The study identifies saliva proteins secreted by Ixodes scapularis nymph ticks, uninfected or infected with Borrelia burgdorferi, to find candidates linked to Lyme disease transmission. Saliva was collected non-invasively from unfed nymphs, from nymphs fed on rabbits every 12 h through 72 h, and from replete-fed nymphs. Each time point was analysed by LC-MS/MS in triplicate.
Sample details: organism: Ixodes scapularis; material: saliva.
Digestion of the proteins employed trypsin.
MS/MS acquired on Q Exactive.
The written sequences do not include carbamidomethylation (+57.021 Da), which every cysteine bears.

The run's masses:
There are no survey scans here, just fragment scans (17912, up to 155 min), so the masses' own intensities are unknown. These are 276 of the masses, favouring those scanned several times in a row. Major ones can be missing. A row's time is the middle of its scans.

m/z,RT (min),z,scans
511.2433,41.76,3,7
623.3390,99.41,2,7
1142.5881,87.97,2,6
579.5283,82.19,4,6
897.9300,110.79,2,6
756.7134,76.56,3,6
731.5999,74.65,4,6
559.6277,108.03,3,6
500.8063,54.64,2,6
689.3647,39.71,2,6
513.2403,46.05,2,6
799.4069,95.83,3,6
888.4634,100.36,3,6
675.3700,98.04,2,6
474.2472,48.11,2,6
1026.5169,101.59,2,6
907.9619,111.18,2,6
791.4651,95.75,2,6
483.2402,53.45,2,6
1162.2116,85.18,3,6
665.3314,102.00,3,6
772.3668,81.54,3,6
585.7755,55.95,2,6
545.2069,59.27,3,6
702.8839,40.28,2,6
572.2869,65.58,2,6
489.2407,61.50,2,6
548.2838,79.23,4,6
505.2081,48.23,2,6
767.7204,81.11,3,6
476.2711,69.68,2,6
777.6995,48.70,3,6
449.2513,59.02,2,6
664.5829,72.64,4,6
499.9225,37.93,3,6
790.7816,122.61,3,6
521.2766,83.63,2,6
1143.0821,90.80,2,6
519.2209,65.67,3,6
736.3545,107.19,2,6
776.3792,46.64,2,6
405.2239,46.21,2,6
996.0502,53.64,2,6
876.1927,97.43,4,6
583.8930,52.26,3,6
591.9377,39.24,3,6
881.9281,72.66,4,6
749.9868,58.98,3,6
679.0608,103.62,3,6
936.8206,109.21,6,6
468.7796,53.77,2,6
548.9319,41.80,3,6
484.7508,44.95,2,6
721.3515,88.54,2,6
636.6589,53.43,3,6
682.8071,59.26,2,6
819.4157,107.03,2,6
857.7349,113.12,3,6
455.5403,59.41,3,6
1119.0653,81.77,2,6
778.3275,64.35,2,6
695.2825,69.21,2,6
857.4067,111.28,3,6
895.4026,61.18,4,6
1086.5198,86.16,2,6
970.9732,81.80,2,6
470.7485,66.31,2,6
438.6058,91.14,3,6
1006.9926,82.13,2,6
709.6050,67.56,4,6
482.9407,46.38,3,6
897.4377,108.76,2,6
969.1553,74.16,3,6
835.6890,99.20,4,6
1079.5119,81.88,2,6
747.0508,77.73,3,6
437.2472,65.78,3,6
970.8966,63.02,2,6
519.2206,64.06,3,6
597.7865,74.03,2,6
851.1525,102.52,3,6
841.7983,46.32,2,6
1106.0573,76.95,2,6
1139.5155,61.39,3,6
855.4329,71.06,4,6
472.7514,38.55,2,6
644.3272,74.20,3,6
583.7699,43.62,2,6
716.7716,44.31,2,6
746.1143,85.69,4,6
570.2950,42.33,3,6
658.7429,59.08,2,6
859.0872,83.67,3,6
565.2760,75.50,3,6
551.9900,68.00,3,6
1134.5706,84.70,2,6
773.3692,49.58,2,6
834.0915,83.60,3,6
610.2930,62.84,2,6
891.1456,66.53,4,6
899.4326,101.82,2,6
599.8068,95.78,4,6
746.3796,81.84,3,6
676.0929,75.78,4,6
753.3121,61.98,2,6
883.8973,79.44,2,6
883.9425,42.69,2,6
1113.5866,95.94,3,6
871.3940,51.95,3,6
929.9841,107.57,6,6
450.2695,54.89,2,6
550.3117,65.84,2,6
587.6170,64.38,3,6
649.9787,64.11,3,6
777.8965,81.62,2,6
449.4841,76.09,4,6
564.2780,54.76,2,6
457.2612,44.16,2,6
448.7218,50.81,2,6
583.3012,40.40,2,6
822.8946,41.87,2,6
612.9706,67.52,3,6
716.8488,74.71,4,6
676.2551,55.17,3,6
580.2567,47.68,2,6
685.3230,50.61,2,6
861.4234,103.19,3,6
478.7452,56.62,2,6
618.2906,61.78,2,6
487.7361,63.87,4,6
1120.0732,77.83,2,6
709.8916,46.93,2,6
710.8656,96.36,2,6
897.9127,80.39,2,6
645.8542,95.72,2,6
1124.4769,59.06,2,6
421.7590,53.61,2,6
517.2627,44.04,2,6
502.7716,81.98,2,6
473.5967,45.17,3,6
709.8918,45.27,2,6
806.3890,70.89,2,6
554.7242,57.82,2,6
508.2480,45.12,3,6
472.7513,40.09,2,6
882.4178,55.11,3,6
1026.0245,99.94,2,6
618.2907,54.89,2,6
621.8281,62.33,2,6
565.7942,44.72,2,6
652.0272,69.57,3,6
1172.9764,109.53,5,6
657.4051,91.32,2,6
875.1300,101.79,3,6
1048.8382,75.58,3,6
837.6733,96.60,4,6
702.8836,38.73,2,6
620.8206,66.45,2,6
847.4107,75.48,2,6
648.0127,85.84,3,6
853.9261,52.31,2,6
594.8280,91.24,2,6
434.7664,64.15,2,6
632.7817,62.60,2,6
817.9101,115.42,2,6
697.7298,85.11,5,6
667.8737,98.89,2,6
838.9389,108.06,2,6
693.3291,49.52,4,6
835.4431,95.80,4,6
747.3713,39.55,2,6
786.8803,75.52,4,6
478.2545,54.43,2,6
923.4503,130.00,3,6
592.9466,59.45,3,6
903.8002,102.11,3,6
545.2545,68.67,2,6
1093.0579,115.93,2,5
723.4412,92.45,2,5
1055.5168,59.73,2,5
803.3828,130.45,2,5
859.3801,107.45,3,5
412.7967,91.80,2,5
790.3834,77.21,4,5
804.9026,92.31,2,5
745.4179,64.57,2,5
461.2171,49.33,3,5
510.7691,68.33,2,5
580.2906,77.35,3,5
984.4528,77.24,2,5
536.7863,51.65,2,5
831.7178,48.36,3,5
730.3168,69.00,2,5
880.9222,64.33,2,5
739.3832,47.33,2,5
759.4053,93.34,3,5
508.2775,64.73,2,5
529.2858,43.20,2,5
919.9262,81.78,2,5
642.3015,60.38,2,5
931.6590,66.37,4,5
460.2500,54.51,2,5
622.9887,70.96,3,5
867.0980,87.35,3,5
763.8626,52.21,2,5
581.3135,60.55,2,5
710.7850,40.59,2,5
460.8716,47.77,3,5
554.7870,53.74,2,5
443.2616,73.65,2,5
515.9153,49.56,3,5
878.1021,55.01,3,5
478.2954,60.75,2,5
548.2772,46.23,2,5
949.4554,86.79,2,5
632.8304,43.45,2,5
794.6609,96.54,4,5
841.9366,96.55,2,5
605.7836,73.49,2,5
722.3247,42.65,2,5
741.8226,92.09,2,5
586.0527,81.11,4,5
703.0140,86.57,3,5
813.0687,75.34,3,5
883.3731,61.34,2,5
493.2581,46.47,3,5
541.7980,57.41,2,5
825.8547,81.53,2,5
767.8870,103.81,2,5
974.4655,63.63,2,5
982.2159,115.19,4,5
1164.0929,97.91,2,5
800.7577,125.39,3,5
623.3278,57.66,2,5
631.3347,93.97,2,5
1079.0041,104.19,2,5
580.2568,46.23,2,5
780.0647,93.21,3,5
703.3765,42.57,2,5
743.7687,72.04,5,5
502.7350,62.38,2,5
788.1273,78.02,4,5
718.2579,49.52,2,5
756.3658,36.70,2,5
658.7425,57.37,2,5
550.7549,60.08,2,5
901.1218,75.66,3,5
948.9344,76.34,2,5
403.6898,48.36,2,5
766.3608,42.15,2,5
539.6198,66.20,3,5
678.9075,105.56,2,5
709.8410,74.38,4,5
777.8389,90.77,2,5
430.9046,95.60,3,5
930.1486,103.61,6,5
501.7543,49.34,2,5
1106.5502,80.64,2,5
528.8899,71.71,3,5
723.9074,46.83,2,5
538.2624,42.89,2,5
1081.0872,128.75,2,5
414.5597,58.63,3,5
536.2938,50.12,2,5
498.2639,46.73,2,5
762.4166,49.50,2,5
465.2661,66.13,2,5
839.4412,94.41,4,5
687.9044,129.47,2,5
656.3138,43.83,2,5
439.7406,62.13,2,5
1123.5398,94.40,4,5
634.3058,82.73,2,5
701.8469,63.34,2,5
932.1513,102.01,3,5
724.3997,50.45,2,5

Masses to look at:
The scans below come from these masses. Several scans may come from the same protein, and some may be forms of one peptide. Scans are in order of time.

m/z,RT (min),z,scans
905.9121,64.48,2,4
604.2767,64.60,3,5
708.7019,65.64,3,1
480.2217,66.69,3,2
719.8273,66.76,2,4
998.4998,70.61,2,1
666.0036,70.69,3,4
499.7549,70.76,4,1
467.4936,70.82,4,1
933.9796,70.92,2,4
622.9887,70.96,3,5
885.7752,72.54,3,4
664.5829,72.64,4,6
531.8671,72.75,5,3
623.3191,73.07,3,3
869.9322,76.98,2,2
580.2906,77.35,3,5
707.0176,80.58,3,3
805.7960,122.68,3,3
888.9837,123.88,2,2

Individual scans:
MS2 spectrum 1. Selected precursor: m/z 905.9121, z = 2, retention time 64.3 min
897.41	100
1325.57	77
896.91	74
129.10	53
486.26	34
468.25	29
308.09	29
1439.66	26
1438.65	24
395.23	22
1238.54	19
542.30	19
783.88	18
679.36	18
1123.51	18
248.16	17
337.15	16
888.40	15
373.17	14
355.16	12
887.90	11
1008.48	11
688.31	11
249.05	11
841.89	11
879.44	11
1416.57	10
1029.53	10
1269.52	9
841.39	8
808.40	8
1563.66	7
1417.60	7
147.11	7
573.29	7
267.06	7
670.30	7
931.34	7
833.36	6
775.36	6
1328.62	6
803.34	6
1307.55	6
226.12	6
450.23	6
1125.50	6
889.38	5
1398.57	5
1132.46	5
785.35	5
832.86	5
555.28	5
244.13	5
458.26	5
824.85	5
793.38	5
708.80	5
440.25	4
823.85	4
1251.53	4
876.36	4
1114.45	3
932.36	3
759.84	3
Annotation: 897.41 (parent-NH3^2), 1325.57 (y11), 896.91 (parent-H2O^2), 129.10 (y1-H2O), 486.26 (b4), 468.25 (b4-H2O), 1439.66 (y12 13C), 1438.65 (y12), 395.23 (y3), 1238.54 (y10), 542.30 (y4), 783.88 (y13^2), 679.36 (y5), 1123.51 (y9), 248.16 (y2), 373.17 (b3), 355.16 (b3-H2O), 1008.48 (y8), 688.31 (b6), 841.89 (y14^2 13C), 879.44 (y7), 1269.52 (b11), 841.39 (y14^2), 808.40 (y6), 1563.66 (b13), 147.11 (y1), 573.29 (b5), 670.30 (b6-H2O), 833.36 (b14^2 13C), 775.36 (y13-NH3^2), 803.34 (b7), 1307.55 (y11-H2O), 1398.57 (b12-H2O), 1132.46 (b10), 832.86 (b14^2), 555.28 (b5-H2O), 244.13 (DK internal), 458.26 (a4), 708.80 (b12^2), 823.85 (b14-H2O^2), 1251.53 (b11-H2O), 1114.45 (b10-H2O)
Match: EDKLSDDEAEHFFTK, probability 99%
From: Hemelipoglycoprotein, putative (IscW_ISCW021709, B7Q406)

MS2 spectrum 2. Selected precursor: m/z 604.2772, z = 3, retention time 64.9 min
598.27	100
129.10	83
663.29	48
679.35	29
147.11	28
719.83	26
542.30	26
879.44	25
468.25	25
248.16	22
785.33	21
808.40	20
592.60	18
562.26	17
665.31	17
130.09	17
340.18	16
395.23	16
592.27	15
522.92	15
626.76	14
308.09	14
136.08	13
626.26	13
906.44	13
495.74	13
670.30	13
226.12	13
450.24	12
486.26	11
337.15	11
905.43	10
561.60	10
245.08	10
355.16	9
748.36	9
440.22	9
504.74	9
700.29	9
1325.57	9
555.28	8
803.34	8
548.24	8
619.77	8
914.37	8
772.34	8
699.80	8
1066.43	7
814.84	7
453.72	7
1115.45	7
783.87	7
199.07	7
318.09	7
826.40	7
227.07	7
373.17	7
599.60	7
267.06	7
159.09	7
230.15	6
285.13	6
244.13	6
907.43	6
Same neutral mass as scan 1, in a different charge state. Recurring here: that scan's y2, y3, y4, y5, y6, y7, y11 and y13^2.
Annotation: 598.27 (parent-H2O^3), 129.10 (y1-H2O), 663.29 (y11^2), 679.35 (y5), 147.11 (y1), 719.83 (y12^2), 542.30 (y4), 879.44 (y7), 468.25 (b4-H2O), 248.16 (y2), 785.33 (b7-H2O), 808.40 (y6), 562.26 (y9^2), 130.09 (y1-NH3), 340.18 (y5^2), 395.23 (y3), 522.92 (y13^3), 626.76 (b11-H2O^2 13C), 626.26 (b11-H2O^2), 495.74 (y8-H2O^2), 486.26 (b4), 245.08 (b2), 355.16 (b3-H2O), 440.22 (y7^2), 504.74 (y8^2), 700.29 (b12-NH3^2), 1325.57 (y11), 555.28 (b5-H2O), 803.34 (b7), 619.77 (y10^2), 914.37 (b8-H2O), 699.80 (b12-H2O^2), 783.87 (y13^2), 318.09 (SDD internal), 227.07 (b2-H2O), 373.17 (b3), 230.15 (y2-H2O), 285.13 (HF internal), 244.13 (DK internal)
Match: EDKLSDDEAEHFFTK, probability 99%
From: Hemelipoglycoprotein, putative (IscW_ISCW021709, B7Q406)

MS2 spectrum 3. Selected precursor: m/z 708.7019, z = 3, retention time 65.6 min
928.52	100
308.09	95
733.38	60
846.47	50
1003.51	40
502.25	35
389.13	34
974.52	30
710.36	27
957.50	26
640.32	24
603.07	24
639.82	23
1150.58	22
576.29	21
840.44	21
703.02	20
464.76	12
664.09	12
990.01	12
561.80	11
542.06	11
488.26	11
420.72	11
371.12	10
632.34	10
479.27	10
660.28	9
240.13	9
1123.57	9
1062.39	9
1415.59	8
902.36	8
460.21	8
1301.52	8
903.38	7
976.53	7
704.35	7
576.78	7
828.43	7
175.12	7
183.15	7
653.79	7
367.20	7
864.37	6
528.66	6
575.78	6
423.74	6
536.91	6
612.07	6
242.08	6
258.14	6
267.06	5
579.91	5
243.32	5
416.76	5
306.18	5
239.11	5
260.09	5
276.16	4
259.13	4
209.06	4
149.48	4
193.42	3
Annotation: 733.38 (y6), 846.47 (y7), 1003.51 (b8), 502.25 (b8^2), 974.52 (y8), 957.50 (y8-NH3), 640.32 (b10^2 13C), 639.82 (b10^2), 1150.58 (b9), 840.44 (b7), 703.02 (parent-NH3^3), 990.01 (y16-NH3^2), 420.72 (b7^2), 632.34 (y5), 479.27 (b4), 367.20 (y6^2), 575.78 (b9^2), 423.74 (y7^2), 258.14 (y2-H2O), 276.16 (y2)
Match: KVNHFVDYFQLTNNKEK, probability 99%
From: Hemelipoglycoprotein, putative (IscW_ISCW021709, B7Q406)

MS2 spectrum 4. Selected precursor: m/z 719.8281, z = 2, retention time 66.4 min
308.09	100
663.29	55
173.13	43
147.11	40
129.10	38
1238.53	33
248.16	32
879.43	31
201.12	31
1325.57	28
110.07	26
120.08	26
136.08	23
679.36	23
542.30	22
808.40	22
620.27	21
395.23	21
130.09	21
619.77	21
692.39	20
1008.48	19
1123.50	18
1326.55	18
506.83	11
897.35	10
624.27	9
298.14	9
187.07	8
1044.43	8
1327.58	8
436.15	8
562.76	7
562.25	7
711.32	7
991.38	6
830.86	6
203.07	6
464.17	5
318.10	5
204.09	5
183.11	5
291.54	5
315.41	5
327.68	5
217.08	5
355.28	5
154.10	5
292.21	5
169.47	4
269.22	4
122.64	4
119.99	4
Compared with scan 1, this peptide measures about 372.17 Da lighter. Recurring here: that scan's y4, y5, y6, y7, y8, y9, y10 and y11. Moved by the same mass: that scan's b5 to 201.12 (b2 here), b11 to 897.35 (b8 here).
Annotation: 663.29 (y11^2), 173.13 (a2), 147.11 (y1), 129.10 (y1-H2O), 1238.53 (y10), 248.16 (y2), 879.43 (y7), 201.12 (b2), 1325.57 (y11), 110.07 (H immonium), 120.08 (F immonium), 679.36 (y5), 542.30 (y4), 808.40 (y6), 620.27 (y10^2 13C), 395.23 (y3), 130.09 (y1-NH3), 619.77 (y10^2), 1008.48 (y8), 1123.50 (y9), 897.35 (b8), 298.14 (b3-H2O), 1044.43 (b9), 562.76 (y9^2 13C), 562.25 (y9^2), 711.32 (parent-NH3^2), 203.07 (SD internal), 183.11 (b2-H2O)
Match: LSDDEAEHFFTK, probability 99%
From: Hemelipoglycoprotein, putative (IscW_ISCW021709, B7Q406)

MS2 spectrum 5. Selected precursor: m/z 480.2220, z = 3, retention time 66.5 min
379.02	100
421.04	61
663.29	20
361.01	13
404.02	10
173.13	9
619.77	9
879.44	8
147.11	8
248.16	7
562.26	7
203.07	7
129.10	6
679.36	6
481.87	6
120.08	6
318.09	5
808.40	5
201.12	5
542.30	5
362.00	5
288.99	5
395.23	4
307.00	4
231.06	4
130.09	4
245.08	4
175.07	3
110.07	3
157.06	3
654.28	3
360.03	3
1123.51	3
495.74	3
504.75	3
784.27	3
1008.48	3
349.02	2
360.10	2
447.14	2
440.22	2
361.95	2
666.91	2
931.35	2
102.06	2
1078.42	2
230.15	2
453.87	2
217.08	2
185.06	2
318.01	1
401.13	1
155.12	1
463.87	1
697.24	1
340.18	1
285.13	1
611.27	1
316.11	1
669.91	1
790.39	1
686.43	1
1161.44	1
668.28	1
The same neutral mass as scan 4, in a different charge state and at about the same time. Shared peaks include scan 4's y5, y6, y7, y8, y9, y9^2, y10^2 and y11^2.
Annotation: 663.29 (y11^2), 173.13 (a2), 619.77 (y10^2), 879.44 (y7), 147.11 (y1), 248.16 (y2), 562.26 (y9^2), 129.10 (y1-H2O), 679.36 (y5), 120.08 (F immonium), 318.09 (SDD internal), 808.40 (y6), 201.12 (b2), 542.30 (y4), 395.23 (y3), 130.09 (y1-NH3), 110.07 (H immonium), 654.28 (y11-H2O^2), 1123.51 (y9), 495.74 (y8-H2O^2), 504.75 (y8^2), 1008.48 (y8), 360.10 (DDE internal), 447.14 (SDDE internal), 440.22 (y7^2), 102.06 (E immonium), 230.15 (y2-H2O), 340.18 (y5^2), 316.11 (DEA internal), 790.39 (y6-H2O)
Match: LSDDEAEHFFTK, probability 99%
From: Hemelipoglycoprotein, putative (IscW_ISCW021709, B7Q406)

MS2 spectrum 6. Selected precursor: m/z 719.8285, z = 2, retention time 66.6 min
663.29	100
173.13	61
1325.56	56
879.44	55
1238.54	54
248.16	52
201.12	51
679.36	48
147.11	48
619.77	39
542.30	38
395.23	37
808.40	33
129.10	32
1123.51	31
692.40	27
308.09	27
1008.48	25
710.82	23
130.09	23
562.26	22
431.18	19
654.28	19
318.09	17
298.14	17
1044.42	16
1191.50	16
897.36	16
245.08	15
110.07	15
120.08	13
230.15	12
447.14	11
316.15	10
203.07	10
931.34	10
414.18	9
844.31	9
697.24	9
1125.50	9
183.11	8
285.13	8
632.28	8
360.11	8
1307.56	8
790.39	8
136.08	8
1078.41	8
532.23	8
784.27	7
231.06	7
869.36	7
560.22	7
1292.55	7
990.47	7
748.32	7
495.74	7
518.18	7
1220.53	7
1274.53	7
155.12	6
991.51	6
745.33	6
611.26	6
The same precursor as scan 4 and at about the same time. Recurring here: scan 4's y7, y8, y9, y9^2, y10, y10^2, y11 and y11^2.
Annotation: 663.29 (y11^2), 173.13 (a2), 1325.56 (y11), 879.44 (y7), 1238.54 (y10), 248.16 (y2), 201.12 (b2), 679.36 (y5), 147.11 (y1), 619.77 (y10^2), 542.30 (y4), 395.23 (y3), 808.40 (y6), 129.10 (y1-H2O), 1123.51 (y9), 1008.48 (y8), 710.82 (parent-H2O^2), 130.09 (y1-NH3), 562.26 (y9^2), 431.18 (b4), 654.28 (y11-H2O^2), 318.09 (SDD internal), 298.14 (b3-H2O), 1044.42 (b9), 1191.50 (b10), 897.36 (b8), 245.08 (DE internal), 110.07 (H immonium), 120.08 (F immonium), 230.15 (y2-H2O), 447.14 (SDDE internal), 316.15 (b3), 203.07 (SD internal), 414.18 (EHF internal), 183.11 (b2-H2O), 285.13 (HF internal), 360.11 (DDE internal), 1307.56 (y11-H2O), 790.39 (y6-H2O), 532.23 (a5), 231.06 (DD internal), 869.36 (a8), 560.22 (b5), 1292.55 (b11), 990.47 (y8-H2O), 495.74 (y8-H2O^2), 1220.53 (y10-H2O), 1274.53 (b11-H2O), 611.26 (y10-NH3^2)
Match: LSDDEAEHFFTK, probability 99%
From: Hemelipoglycoprotein, putative (IscW_ISCW021709, B7Q406)

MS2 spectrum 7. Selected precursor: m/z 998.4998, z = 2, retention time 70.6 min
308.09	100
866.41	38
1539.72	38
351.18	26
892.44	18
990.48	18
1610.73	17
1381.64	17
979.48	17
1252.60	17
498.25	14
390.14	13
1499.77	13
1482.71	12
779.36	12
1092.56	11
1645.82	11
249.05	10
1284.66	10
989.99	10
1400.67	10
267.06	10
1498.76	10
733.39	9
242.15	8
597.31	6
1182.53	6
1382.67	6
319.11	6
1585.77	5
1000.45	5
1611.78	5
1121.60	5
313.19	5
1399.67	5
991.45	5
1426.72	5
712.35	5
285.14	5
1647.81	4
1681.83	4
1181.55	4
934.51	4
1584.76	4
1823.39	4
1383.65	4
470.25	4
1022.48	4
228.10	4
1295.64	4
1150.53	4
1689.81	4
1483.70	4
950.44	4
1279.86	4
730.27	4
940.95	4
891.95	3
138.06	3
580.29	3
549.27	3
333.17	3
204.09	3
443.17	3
Compared with scan 3, this peptide measures about 128.10 Da lighter. Recurring here: scan 3's y6. Moved by the same mass: that scan's b7 to 712.35 (b6 here), b9 to 1022.48 (b8 here).
Annotation: 351.18 (b3), 498.25 (b4), 1499.77 (y12 13C), 1645.82 (y13), 1284.66 (y10), 989.99 (parent-NH3^2), 1498.76 (y12), 733.39 (y6), 597.31 (b5), 1382.67 (y11-NH3), 1121.60 (y9), 712.35 (b6), 470.25 (a4), 1022.48 (b8), 1150.53 (b9), 891.95 (y14^2), 580.29 (b5-NH3), 333.17 (b3-H2O)
Match: VNHFVDYFQLTNNKEK, probability 99%
From: Hemelipoglycoprotein, putative (IscW_ISCW021709, B7Q406)

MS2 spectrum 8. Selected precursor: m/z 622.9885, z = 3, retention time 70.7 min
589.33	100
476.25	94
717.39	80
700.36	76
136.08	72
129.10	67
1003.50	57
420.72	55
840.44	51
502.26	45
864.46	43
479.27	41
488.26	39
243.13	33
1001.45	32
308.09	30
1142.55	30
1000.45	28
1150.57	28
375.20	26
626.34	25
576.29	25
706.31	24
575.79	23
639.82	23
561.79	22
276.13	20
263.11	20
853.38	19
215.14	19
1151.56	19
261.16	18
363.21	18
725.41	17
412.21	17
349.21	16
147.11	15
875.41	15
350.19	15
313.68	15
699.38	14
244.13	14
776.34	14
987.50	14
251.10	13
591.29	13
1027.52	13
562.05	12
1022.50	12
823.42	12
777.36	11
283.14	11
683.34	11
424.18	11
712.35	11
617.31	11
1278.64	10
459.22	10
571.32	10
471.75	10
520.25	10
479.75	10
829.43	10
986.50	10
Compared with scan 3, this peptide measures about 257.14 Da lighter. Recurring here: that scan's b4, b7, b7^2, b8, b8^2, b9, b9^2 and b10^2. Moved by the same mass: scan 3's y5 to 375.20 (y3 here), y6 to 476.25 (y4 here), y7 to 589.33 (y5 here), y8 to 717.39 (y6 here).
Annotation: 589.33 (y5), 476.25 (y4), 717.39 (y6), 700.36 (y6-NH3), 136.08 (Y immonium), 129.10 (y1-H2O), 1003.50 (b8), 420.72 (b7^2), 840.44 (b7), 502.26 (b8^2), 864.46 (y7), 479.27 (b4), 1142.55 (y9), 1150.57 (b9), 375.20 (y3), 626.34 (b5), 576.29 (b9^2 13C), 575.79 (b9^2), 639.82 (b10^2), 276.13 (FQ internal), 215.14 (LT internal), 261.16 (y2), 363.21 (b6^2), 725.41 (b6), 412.21 (b7-NH3^2), 147.11 (y1), 350.19 (y6-H2O^2), 313.68 (b5^2), 699.38 (y6-H2O), 244.13 (y2-NH3), 1027.52 (y8), 823.42 (b7-NH3), 617.31 (parent-NH3^3), 1278.64 (b10), 459.22 (y4-NH3), 571.32 (y5-H2O)
Match: KVNHFVDYFQLTNNK, probability 99%
From: Hemelipoglycoprotein, putative (IscW_ISCW021709, B7Q406)

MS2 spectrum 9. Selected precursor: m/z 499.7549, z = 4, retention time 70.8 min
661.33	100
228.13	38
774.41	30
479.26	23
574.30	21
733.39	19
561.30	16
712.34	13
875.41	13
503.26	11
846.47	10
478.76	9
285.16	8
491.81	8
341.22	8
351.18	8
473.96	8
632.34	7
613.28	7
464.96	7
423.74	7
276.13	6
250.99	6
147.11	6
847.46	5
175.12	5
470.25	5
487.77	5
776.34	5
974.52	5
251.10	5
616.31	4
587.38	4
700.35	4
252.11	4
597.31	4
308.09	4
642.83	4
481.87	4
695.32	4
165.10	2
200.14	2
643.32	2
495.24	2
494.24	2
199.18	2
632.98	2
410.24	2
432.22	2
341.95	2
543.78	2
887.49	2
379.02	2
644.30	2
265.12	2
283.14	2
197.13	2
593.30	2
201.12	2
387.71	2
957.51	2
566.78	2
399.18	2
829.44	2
Same neutral mass as scan 7, in a different charge state and at about the same time. Shared peaks include scan 7's b3, b5, b6 and y6.
Annotation: 479.26 (y8-NH3^2), 733.39 (y6), 561.30 (y9^2), 712.34 (b6), 875.41 (b7), 846.47 (y7), 478.76 (y8-H2O^2), 351.18 (b3), 632.34 (y5), 423.74 (y7^2), 147.11 (y1), 487.77 (y8^2), 974.52 (y8), 700.35 (y11^2), 597.31 (b5), 642.83 (y10^2), 695.32 (b6-NH3), 632.98 (y15^3), 957.51 (y8-NH3), 399.18 (NHF internal), 829.44 (y7-NH3)
Match: VNHFVDYFQLTNNKEK, probability 99%
From: Hemelipoglycoprotein, putative (IscW_ISCW021709, B7Q406)

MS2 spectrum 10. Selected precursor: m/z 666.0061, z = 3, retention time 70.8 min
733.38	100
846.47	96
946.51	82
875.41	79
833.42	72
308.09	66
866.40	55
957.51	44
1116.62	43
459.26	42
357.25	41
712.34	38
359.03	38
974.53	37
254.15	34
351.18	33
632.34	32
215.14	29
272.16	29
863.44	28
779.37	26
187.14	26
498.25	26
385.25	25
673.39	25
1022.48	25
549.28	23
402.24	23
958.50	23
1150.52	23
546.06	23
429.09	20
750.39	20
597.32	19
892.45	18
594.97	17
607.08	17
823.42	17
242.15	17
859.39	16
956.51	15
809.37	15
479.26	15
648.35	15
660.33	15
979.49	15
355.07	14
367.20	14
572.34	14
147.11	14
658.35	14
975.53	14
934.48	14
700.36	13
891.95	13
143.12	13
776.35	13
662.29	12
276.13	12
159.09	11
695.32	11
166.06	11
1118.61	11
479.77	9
Same neutral mass as scan 9, in a different charge state and at about the same time. Shared peaks include that scan's b6, b7, y1, y5, y6, y7, y8 and y11^2.
Annotation: 733.38 (y6), 846.47 (y7), 875.41 (b7), 957.51 (y8-NH3), 712.34 (b6), 974.53 (y8), 351.18 (b3), 632.34 (y5), 498.25 (b4), 1022.48 (b8), 549.28 (y13^3), 1150.52 (b9), 597.32 (b5), 892.45 (y14^2 13C), 594.97 (y14^3), 823.42 (y13^2), 956.51 (y8-H2O), 479.26 (y8-NH3^2), 660.33 (parent-NH3^3), 367.20 (y6^2), 147.11 (y1), 700.36 (y11^2), 891.95 (y14^2), 695.32 (b6-NH3)
Match: VNHFVDYFQLTNNKEK, probability 99%
From: Hemelipoglycoprotein, putative (IscW_ISCW021709, B7Q406)

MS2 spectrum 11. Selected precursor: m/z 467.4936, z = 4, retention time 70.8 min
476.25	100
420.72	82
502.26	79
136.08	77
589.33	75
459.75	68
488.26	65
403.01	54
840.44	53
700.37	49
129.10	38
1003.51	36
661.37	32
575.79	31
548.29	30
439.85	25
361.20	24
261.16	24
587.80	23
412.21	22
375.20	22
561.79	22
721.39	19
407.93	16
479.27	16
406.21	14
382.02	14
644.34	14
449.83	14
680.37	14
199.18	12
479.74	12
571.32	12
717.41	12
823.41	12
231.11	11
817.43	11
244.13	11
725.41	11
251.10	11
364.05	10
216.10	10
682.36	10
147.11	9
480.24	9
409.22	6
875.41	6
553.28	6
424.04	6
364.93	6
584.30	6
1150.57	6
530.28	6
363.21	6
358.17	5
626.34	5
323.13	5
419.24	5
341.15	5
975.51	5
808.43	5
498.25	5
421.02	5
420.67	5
The same neutral mass as scan 8, at another charge and at about the same time. Recurring here: scan 8's b8^2, b9, b9^2, y1, y2, y3, y4 and y5.
Annotation: 476.25 (y4), 420.72 (b7^2), 502.26 (b8^2), 136.08 (Y immonium), 589.33 (y5), 840.44 (b7), 700.37 (y6-NH3), 129.10 (y1-H2O), 1003.51 (b8), 575.79 (b9^2), 261.16 (y2), 412.21 (b7-NH3^2), 375.20 (y3), 479.27 (b4), 571.32 (y5-H2O), 823.41 (b7-NH3), 244.13 (y2-NH3), 725.41 (b6), 216.10 (TN internal), 147.11 (y1), 1150.57 (b9), 363.21 (b6^2), 358.17 (y3-NH3), 626.34 (b5), 975.51 (a8), 498.25 (VNHF internal)
Match: KVNHFVDYFQLTNNK, probability 99%
From: Hemelipoglycoprotein, putative (IscW_ISCW021709, B7Q406)

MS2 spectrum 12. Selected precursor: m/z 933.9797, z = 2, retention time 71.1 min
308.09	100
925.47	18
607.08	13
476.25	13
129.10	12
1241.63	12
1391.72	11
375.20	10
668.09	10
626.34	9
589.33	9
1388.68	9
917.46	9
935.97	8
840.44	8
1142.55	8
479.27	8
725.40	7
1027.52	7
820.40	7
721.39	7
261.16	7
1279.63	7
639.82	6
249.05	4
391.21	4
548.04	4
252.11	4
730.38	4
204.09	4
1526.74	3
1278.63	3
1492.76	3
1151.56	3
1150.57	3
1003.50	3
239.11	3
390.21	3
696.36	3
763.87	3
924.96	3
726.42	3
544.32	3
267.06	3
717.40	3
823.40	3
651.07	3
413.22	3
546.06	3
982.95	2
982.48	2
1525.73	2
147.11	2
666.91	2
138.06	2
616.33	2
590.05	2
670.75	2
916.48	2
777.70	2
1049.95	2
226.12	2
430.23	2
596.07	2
The same neutral mass as scan 11, at another charge and at about the same time. The peaks in common include scan 11's b7, b8, b9, y1, y2, y3, y4 and y5.
Annotation: 925.47 (parent-NH3^2), 476.25 (y4), 129.10 (y1-H2O), 1241.63 (y10), 1391.72 (b11), 375.20 (y3), 626.34 (b5), 589.33 (y5), 1388.68 (y11), 840.44 (b7), 1142.55 (y9), 479.27 (b4), 725.40 (b6), 1027.52 (y8), 820.40 (y13^2), 261.16 (y2), 639.82 (b10^2), 252.11 (NH internal), 1526.74 (y12 13C), 1278.63 (b10), 1492.76 (b12), 1150.57 (b9), 1003.50 (b8), 696.36 (b11^2), 924.96 (parent-H2O^2), 1525.73 (y12), 147.11 (y1)
Match: KVNHFVDYFQLTNNK, probability 99%
From: Hemelipoglycoprotein, putative (IscW_ISCW021709, B7Q406)

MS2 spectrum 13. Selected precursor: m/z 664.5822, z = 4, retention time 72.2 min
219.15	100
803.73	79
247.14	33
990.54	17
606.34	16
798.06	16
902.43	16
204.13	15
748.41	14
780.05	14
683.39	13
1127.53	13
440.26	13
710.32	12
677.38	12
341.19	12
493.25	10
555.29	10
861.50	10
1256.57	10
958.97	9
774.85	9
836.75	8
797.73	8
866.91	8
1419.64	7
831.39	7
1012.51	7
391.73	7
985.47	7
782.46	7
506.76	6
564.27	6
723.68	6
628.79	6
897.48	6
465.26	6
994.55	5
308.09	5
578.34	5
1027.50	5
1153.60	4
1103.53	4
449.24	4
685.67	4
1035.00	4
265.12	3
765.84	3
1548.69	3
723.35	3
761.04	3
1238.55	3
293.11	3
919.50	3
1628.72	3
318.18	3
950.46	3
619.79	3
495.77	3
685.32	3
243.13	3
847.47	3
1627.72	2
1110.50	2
Annotation: 219.15 (a2), 803.73 (y22^3), 247.14 (b2), 902.43 (y16^2), 204.13 (y2), 780.05 (y21^3), 683.39 (y6), 1127.53 (y10), 440.26 (y4), 710.32 (y12^2), 341.19 (y3), 555.29 (y5), 1256.57 (y11), 958.97 (y17^2), 774.85 (y13^2), 836.75 (y23^3), 866.91 (y15^2), 1419.64 (y12), 831.39 (y14^2), 1012.51 (y9), 391.73 (y7^2), 782.46 (y7), 506.76 (y9^2), 564.27 (y10^2), 723.68 (y19^3 13C), 628.79 (y11^2), 897.48 (y8), 994.55 (b10), 1027.50 (y18^2), 449.24 (y8^2), 265.12 (EY-CO internal), 765.84 (y13-H2O^2), 1548.69 (y13), 723.35 (y19^3), 761.04 (y20^3), 293.11 (EY internal), 318.18 (b3), 950.46 (y17-NH3^2), 619.79 (y11-H2O^2), 243.13 (LE internal), 1110.50 (y10-NH3)
Match: FVAGLNHLAALEYEDDDVKDVHGK, probability 99%
From: Hemelipoglycoprotein, putative (IscW_ISCW021709, B7Q406)

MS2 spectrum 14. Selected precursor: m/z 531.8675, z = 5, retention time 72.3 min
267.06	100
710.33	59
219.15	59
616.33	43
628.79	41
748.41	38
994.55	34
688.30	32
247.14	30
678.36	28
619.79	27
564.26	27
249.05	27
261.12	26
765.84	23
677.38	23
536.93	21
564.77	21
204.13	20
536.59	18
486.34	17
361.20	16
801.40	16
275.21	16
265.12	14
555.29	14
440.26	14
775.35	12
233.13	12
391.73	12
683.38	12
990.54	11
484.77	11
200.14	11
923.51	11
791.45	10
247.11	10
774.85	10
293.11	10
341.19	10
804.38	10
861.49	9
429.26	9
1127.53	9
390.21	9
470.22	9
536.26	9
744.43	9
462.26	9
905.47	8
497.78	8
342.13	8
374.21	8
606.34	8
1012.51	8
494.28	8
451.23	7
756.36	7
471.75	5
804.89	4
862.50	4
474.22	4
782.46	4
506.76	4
The same neutral mass as scan 13, in a different charge state and at about the same time. The peaks in common include scan 13's y7^2, y9, y9^2, y10, y10^2, y11^2, y12^2 and y13^2.
Annotation: 710.33 (y12^2), 219.15 (a2), 628.79 (y11^2), 994.55 (b10), 247.14 (b2), 619.79 (y11-H2O^2), 564.26 (y10^2), 765.84 (y13-H2O^2), 204.13 (y2), 361.20 (b7-H2O^2), 265.12 (EY-CO internal), 555.29 (y5), 440.26 (y4), 775.35 (y13^2 13C), 391.73 (y7^2), 683.38 (y6), 923.51 (b9), 774.85 (y13^2), 293.11 (EY internal), 341.19 (y3), 1127.53 (y10), 462.26 (b9^2), 497.78 (b10^2), 1012.51 (y9), 782.46 (y7), 506.76 (y9^2)
Match: FVAGLNHLAALEYEDDDVKDVHGK, probability 99%
From: Hemelipoglycoprotein, putative (IscW_ISCW021709, B7Q406)

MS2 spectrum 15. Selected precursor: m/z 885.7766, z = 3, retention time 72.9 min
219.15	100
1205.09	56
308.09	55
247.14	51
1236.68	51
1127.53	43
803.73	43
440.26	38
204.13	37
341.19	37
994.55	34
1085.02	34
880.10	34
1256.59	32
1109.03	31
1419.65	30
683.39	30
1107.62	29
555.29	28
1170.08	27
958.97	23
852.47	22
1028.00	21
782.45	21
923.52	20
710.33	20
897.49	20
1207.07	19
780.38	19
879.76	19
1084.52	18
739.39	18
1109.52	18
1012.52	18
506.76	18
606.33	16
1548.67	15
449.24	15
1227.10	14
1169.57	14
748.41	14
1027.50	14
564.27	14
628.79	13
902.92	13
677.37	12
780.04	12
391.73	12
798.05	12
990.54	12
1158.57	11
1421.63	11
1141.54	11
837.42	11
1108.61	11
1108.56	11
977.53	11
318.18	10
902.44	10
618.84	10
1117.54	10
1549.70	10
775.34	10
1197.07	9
The same neutral mass as scan 14, in a different charge state. Shared peaks include scan 14's y7, y7^2, y9, y9^2, y10, y10^2, y11^2 and y12^2.
Annotation: 219.15 (a2), 1205.09 (y22^2), 247.14 (b2), 1236.68 (b12), 1127.53 (y10), 803.73 (y22^3), 440.26 (y4), 204.13 (y2), 341.19 (y3), 994.55 (b10), 1085.02 (y19^2 13C), 880.10 (parent-NH3^3), 1256.59 (y11), 1419.65 (y12), 683.39 (y6), 1107.62 (b11), 555.29 (y5), 1170.08 (y21^2 13C), 958.97 (y17^2), 852.47 (b8), 1028.00 (y18^2 13C), 782.45 (y7), 923.52 (b9), 710.33 (y12^2), 897.49 (y8), 879.76 (parent-H2O^3), 1084.52 (y19^2), 739.39 (b7), 1109.52 (y10-H2O), 1012.52 (y9), 506.76 (y9^2), 1548.67 (y13), 449.24 (y8^2), 1169.57 (y21^2), 1027.50 (y18^2), 564.27 (y10^2), 628.79 (y11^2), 391.73 (y7^2), 977.53 (b10-NH3), 318.18 (b3), 902.44 (y16^2), 618.84 (b12^2)
Match: FVAGLNHLAALEYEDDDVKDVHGK, probability 99%
From: Hemelipoglycoprotein, putative (IscW_ISCW021709, B7Q406)

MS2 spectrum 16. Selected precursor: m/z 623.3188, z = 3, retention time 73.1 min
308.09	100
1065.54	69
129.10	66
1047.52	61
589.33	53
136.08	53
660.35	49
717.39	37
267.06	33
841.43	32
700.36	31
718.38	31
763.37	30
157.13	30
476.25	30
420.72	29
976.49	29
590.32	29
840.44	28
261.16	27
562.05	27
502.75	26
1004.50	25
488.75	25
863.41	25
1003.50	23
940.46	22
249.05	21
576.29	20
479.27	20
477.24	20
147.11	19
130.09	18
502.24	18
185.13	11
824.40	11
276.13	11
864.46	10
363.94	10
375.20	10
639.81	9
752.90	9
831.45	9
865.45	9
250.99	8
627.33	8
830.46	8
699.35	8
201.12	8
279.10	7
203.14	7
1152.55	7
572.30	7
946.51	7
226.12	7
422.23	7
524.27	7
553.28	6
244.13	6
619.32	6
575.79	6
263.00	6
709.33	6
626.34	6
Annotation: 129.10 (y1-H2O), 589.33 (y5), 136.08 (Y immonium), 717.39 (y6), 700.36 (y6-NH3), 763.37 (y12^2), 476.25 (y4), 420.72 (b7^2), 840.44 (b7), 261.16 (y2), 1004.50 (b8 13C), 1003.50 (b8), 576.29 (b9^2 13C), 479.27 (b4), 147.11 (y1), 130.09 (y1-NH3), 864.46 (y7), 375.20 (y3), 639.81 (b10^2), 572.30 (y5-NH3), 244.13 (y2-NH3), 575.79 (b9^2), 626.34 (b5)
Match: KVNHFVDYFQLTNNK via the M+1 peak, probability 85%; else anything else, probability 15%
From: Hemelipoglycoprotein, putative (IscW_ISCW021709, B7Q406)

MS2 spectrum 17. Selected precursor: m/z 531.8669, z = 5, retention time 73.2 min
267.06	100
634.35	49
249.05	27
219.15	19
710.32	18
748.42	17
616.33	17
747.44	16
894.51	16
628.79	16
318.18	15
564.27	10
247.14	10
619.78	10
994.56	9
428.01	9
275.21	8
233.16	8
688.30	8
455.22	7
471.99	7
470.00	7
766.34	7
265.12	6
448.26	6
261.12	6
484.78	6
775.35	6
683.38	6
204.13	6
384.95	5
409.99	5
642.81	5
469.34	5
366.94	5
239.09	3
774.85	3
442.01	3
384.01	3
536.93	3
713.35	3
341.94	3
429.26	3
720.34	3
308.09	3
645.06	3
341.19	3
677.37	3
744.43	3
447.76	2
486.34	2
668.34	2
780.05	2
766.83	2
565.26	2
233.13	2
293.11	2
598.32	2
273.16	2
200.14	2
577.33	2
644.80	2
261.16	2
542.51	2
The same neutral mass as scan 13, at another charge. The peaks in common include scan 13's y2, y3, y6, y10^2, y11^2, y12^2, y13^2 and y21^3.
Annotation: 219.15 (a2), 710.32 (y12^2), 628.79 (y11^2), 318.18 (b3), 564.27 (y10^2), 247.14 (b2), 619.78 (y11-H2O^2), 994.56 (b10), 683.38 (y6), 204.13 (y2), 774.85 (y13^2), 341.19 (y3), 780.05 (y21^3)
Match: FVAGLNHLAALEYEDDDVKDVHGK, probability 90%
From: Hemelipoglycoprotein, putative (IscW_ISCW021709, B7Q406)

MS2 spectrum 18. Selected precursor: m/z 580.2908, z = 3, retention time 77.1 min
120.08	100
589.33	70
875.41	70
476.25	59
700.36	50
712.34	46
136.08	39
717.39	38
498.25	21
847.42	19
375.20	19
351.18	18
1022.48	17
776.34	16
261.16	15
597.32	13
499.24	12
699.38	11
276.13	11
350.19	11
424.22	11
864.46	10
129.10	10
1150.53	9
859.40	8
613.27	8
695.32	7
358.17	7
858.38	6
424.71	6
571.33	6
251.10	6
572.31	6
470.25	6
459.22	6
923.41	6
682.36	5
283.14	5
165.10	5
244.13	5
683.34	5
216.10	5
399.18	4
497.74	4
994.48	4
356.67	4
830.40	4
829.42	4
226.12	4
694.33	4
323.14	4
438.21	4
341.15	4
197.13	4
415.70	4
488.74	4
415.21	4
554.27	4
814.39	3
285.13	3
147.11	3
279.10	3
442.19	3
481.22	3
Against scan 8, this peptide measures about 128.09 Da lighter. The peaks in common include that scan's y1, y2, y3, y4, y5, y6 and y7. Shifted by that mass, divided by the ion's charge: that scan's b4 to 351.18 (b3 here), b5 to 498.25 (b4 here), b6 to 597.32 (b5 here), b7 to 712.34 (b6 here), b7^2 to 356.67 (b6^2 here).
Annotation: 120.08 (F immonium), 589.33 (y5), 875.41 (b7), 476.25 (y4), 700.36 (y6-NH3), 712.34 (b6), 136.08 (Y immonium), 717.39 (y6), 498.25 (b4), 847.42 (a7), 375.20 (y3), 351.18 (b3), 1022.48 (b8), 261.16 (y2), 597.32 (b5), 699.38 (y6-H2O), 276.13 (FQ internal), 350.19 (y6-H2O^2), 424.22 (y7-NH3^2), 864.46 (y7), 129.10 (y1-H2O), 1150.53 (b9), 695.32 (b6-NH3), 358.17 (y3-NH3), 858.38 (b7-NH3), 571.33 (y5-H2O), 251.10 (DY-CO internal), 572.31 (y5-NH3), 470.25 (a4), 459.22 (y4-NH3), 244.13 (y2-NH3), 216.10 (TN internal), 399.18 (NHF internal), 994.48 (a8), 356.67 (b6^2), 694.33 (b6-H2O), 438.21 (b7^2), 285.13 (HF internal), 147.11 (y1), 279.10 (DY internal), 481.22 (b4-NH3)
Match: VNHFVDYFQLTNNK, probability 99%
From: Hemelipoglycoprotein, putative (IscW_ISCW021709, B7Q406)

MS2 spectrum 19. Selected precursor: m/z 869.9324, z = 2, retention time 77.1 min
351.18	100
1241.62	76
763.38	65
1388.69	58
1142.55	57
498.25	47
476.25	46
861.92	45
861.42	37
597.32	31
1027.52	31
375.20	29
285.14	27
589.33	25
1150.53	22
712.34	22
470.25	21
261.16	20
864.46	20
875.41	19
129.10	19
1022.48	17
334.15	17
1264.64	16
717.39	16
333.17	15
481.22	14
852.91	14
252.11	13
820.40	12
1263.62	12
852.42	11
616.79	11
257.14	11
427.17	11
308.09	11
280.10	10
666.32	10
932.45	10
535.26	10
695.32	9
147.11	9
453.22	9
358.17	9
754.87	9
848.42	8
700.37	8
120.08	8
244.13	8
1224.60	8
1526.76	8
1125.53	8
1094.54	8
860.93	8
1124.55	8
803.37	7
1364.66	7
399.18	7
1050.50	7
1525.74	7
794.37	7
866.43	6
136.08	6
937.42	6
Same neutral mass as scan 18, at another charge and at about the same time. Recurring here: that scan's b9, y1, y2, y3, y4, y5, y6 and y7.
Annotation: 351.18 (b3), 1241.62 (y10), 763.38 (y12^2), 1388.69 (y11), 1142.55 (y9), 498.25 (b4), 476.25 (y4), 861.92 (parent-NH3^2 13C), 861.42 (parent-NH3^2), 597.32 (b5), 1027.52 (y8), 375.20 (y3), 285.14 (HF internal), 589.33 (y5), 1150.53 (b9), 712.34 (b6), 470.25 (a4), 261.16 (y2), 864.46 (y7), 875.41 (b7), 129.10 (y1-H2O), 1022.48 (b8), 334.15 (b3-NH3), 1264.64 (b10 13C), 717.39 (y6), 333.17 (b3-H2O), 481.22 (b4-NH3), 252.11 (NH internal), 820.40 (y13^2), 1263.62 (b10), 257.14 (HF-CO internal), 695.32 (b6-NH3), 147.11 (y1), 358.17 (y3-NH3), 754.87 (y12-NH3^2), 700.37 (y6-NH3), 120.08 (F immonium), 244.13 (y2-NH3), 1224.60 (y10-NH3), 1526.76 (y12 13C), 1125.53 (y9-NH3), 860.93 (parent-H2O^2), 1364.66 (b11), 399.18 (NHF internal), 1525.74 (y12), 136.08 (Y immonium)
Match: VNHFVDYFQLTNNK, probability 99%
From: Hemelipoglycoprotein, putative (IscW_ISCW021709, B7Q406)

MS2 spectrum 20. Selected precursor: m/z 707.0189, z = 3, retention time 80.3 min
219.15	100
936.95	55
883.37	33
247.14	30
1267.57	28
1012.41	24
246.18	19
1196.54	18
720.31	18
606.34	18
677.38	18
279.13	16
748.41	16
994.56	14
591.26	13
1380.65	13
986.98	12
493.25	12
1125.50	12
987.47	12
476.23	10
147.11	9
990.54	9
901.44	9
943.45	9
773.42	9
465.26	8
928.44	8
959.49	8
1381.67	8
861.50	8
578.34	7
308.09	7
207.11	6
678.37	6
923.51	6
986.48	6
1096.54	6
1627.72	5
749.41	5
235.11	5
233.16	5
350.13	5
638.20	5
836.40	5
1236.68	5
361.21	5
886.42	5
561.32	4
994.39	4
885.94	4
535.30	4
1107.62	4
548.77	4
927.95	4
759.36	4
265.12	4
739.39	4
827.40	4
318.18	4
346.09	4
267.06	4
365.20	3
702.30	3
Against scan 13, the neutral mass is about 536.26 Da lighter. Shared peaks include scan 13's b2 and b3. Moved by the same mass: scan 13's y8 to 361.21 (y3 here), y9 to 476.23 (y4 here), y10 to 591.26 (y5 here), y11 to 720.31 (y6 here), y12 to 883.37 (y7 here).
Annotation: 219.15 (a2), 936.95 (y17^2), 883.37 (y7), 247.14 (b2), 1267.57 (y11), 1012.41 (y8), 246.18 (y2), 1196.54 (y10), 720.31 (y6), 591.26 (y5), 1380.65 (y12), 986.98 (y18^2 13C), 1125.50 (y9), 476.23 (y4), 147.11 (y1), 901.44 (y16^2), 928.44 (y17-H2O^2 13C), 923.51 (b9), 986.48 (y18^2), 1236.68 (b12), 361.21 (y3), 1107.62 (b11), 927.95 (y17-H2O^2), 759.36 (y13^2), 739.39 (b7), 318.18 (b3), 346.09 (DDD internal), 365.20 (LNH internal), 702.30 (y6-H2O)
Match: FVAGLNHLAALEYEDDDVK, probability 99%
From: Hemelipoglycoprotein, putative (IscW_ISCW021709, B7Q406)

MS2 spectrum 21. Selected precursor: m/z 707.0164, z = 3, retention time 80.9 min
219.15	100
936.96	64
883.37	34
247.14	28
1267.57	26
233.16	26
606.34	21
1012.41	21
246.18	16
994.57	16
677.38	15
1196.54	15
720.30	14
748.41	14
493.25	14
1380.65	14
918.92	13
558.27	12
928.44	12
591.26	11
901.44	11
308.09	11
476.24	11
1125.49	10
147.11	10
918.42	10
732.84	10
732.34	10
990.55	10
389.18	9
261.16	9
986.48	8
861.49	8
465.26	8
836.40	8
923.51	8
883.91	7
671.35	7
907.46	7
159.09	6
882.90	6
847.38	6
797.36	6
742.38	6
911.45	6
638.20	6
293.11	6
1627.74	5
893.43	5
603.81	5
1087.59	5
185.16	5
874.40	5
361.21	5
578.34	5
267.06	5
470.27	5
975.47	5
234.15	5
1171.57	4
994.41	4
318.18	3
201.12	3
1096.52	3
The same precursor as scan 20. Recurring here: scan 20's y8, y9, y10, y11, y12, y16^2, y17^2 and y18^2.
Annotation: 219.15 (a2), 936.96 (y17^2), 883.37 (y7), 247.14 (b2), 1267.57 (y11), 1012.41 (y8), 246.18 (y2), 1196.54 (y10), 720.30 (y6), 1380.65 (y12), 591.26 (y5), 901.44 (y16^2), 476.24 (y4), 1125.49 (y9), 147.11 (y1), 986.48 (y18^2), 923.51 (b9), 293.11 (EY internal), 361.21 (y3), 470.27 (b5-H2O), 994.41 (y8-H2O), 318.18 (b3)
Match: FVAGLNHLAALEYEDDDVK, probability 99%
From: Hemelipoglycoprotein, putative (IscW_ISCW021709, B7Q406)

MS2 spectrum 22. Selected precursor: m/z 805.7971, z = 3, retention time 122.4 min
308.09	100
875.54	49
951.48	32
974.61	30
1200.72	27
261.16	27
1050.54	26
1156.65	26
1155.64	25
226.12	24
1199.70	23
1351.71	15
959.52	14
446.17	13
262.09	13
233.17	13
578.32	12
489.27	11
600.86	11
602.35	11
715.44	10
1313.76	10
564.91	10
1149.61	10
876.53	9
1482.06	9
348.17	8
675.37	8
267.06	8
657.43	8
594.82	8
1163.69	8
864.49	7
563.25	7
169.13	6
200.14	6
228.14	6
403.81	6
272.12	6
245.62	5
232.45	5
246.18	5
Annotation: 875.54 (y8), 974.61 (y9), 261.16 (b2), 1199.70 (y11), 233.17 (a2), 489.27 (b4), 602.35 (b5), 715.44 (b6), 1313.76 (y12), 657.43 (y6), 246.18 (y2)
Match: LFLDLLSAAGTNPQVAFGLQLVK, probability 90%
From: Hemelipoglycoprotein, putative (IscW_ISCW021709, B7Q406)

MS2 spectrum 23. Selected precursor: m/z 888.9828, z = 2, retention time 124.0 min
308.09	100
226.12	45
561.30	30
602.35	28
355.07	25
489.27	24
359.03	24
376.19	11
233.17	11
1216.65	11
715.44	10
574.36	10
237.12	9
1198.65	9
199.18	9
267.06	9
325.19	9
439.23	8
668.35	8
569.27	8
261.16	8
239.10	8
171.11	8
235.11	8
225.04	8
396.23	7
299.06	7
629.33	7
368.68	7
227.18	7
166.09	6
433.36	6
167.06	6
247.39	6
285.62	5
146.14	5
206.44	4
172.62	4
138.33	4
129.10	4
Against scan 22, this peptide measures about 638.42 Da lighter. Recurring here: scan 22's b2, b4, b5 and b6. Moved by the same mass: scan 22's y8 to 237.12 (y2 here).
Annotation: 561.30 (y5), 602.35 (b5), 489.27 (b4), 376.19 (FLD internal), 233.17 (a2), 1216.65 (b12), 715.44 (b6), 574.36 (a5), 237.12 (y2), 1198.65 (b12-H2O), 325.19 (PQV internal), 439.23 (NPQV internal), 261.16 (b2), 396.23 (PQVA internal), 166.09 (y1)
Match: LFLDLLSAAGTNPQVAF, probability 90%
From: Hemelipoglycoprotein, putative (IscW_ISCW021709, B7Q406)

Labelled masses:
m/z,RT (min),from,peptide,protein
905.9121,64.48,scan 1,EDKLSDDEAEHFFTK,"Hemelipoglycoprotein, putative (B7Q406)"
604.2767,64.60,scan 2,EDKLSDDEAEHFFTK,"Hemelipoglycoprotein, putative (B7Q406)"
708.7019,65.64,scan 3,KVNHFVDYFQLTNNKEK,"Hemelipoglycoprotein, putative (B7Q406)"
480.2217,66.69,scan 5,LSDDEAEHFFTK,"Hemelipoglycoprotein, putative (B7Q406)"
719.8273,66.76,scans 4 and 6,LSDDEAEHFFTK,"Hemelipoglycoprotein, putative (B7Q406)"
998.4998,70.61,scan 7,VNHFVDYFQLTNNKEK,"Hemelipoglycoprotein, putative (B7Q406)"
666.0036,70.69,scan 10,VNHFVDYFQLTNNKEK,"Hemelipoglycoprotein, putative (B7Q406)"
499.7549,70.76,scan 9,VNHFVDYFQLTNNKEK,"Hemelipoglycoprotein, putative (B7Q406)"
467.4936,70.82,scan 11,KVNHFVDYFQLTNNK,"Hemelipoglycoprotein, putative (B7Q406)"
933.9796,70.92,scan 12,KVNHFVDYFQLTNNK,"Hemelipoglycoprotein, putative (B7Q406)"
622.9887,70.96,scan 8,KVNHFVDYFQLTNNK,"Hemelipoglycoprotein, putative (B7Q406)"
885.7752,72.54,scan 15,FVAGLNHLAALEYEDDDVKDVHGK,"Hemelipoglycoprotein, putative (B7Q406)"
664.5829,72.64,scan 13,FVAGLNHLAALEYEDDDVKDVHGK,"Hemelipoglycoprotein, putative (B7Q406)"
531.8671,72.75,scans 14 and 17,FVAGLNHLAALEYEDDDVKDVHGK,"Hemelipoglycoprotein, putative (B7Q406)"
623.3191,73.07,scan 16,KVNHFVDYFQLTNNK via the M+1 peak,"Hemelipoglycoprotein, putative (B7Q406)"
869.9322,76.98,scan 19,VNHFVDYFQLTNNK,"Hemelipoglycoprotein, putative (B7Q406)"
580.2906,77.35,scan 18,VNHFVDYFQLTNNK,"Hemelipoglycoprotein, putative (B7Q406)"
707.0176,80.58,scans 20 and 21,FVAGLNHLAALEYEDDDVK,"Hemelipoglycoprotein, putative (B7Q406)"
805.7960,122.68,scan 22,LFLDLLSAAGTNPQVAFGLQLVK,"Hemelipoglycoprotein, putative (B7Q406)"
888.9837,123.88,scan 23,LFLDLLSAAGTNPQVAF,"Hemelipoglycoprotein, putative (B7Q406)"

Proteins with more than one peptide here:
- Scans 1, 2, 3, 4, 5, 6, 7, 8, 9, 10, 11, 12, 13, 14, 15, 16, 17, 18, 19, 20, 21, 22 and 23: 10 peptides of Hemelipoglycoprotein, putative (IscW_ISCW021709, B7Q406). These scans cover residues 302-342 and 386-423 of its 1556 residues.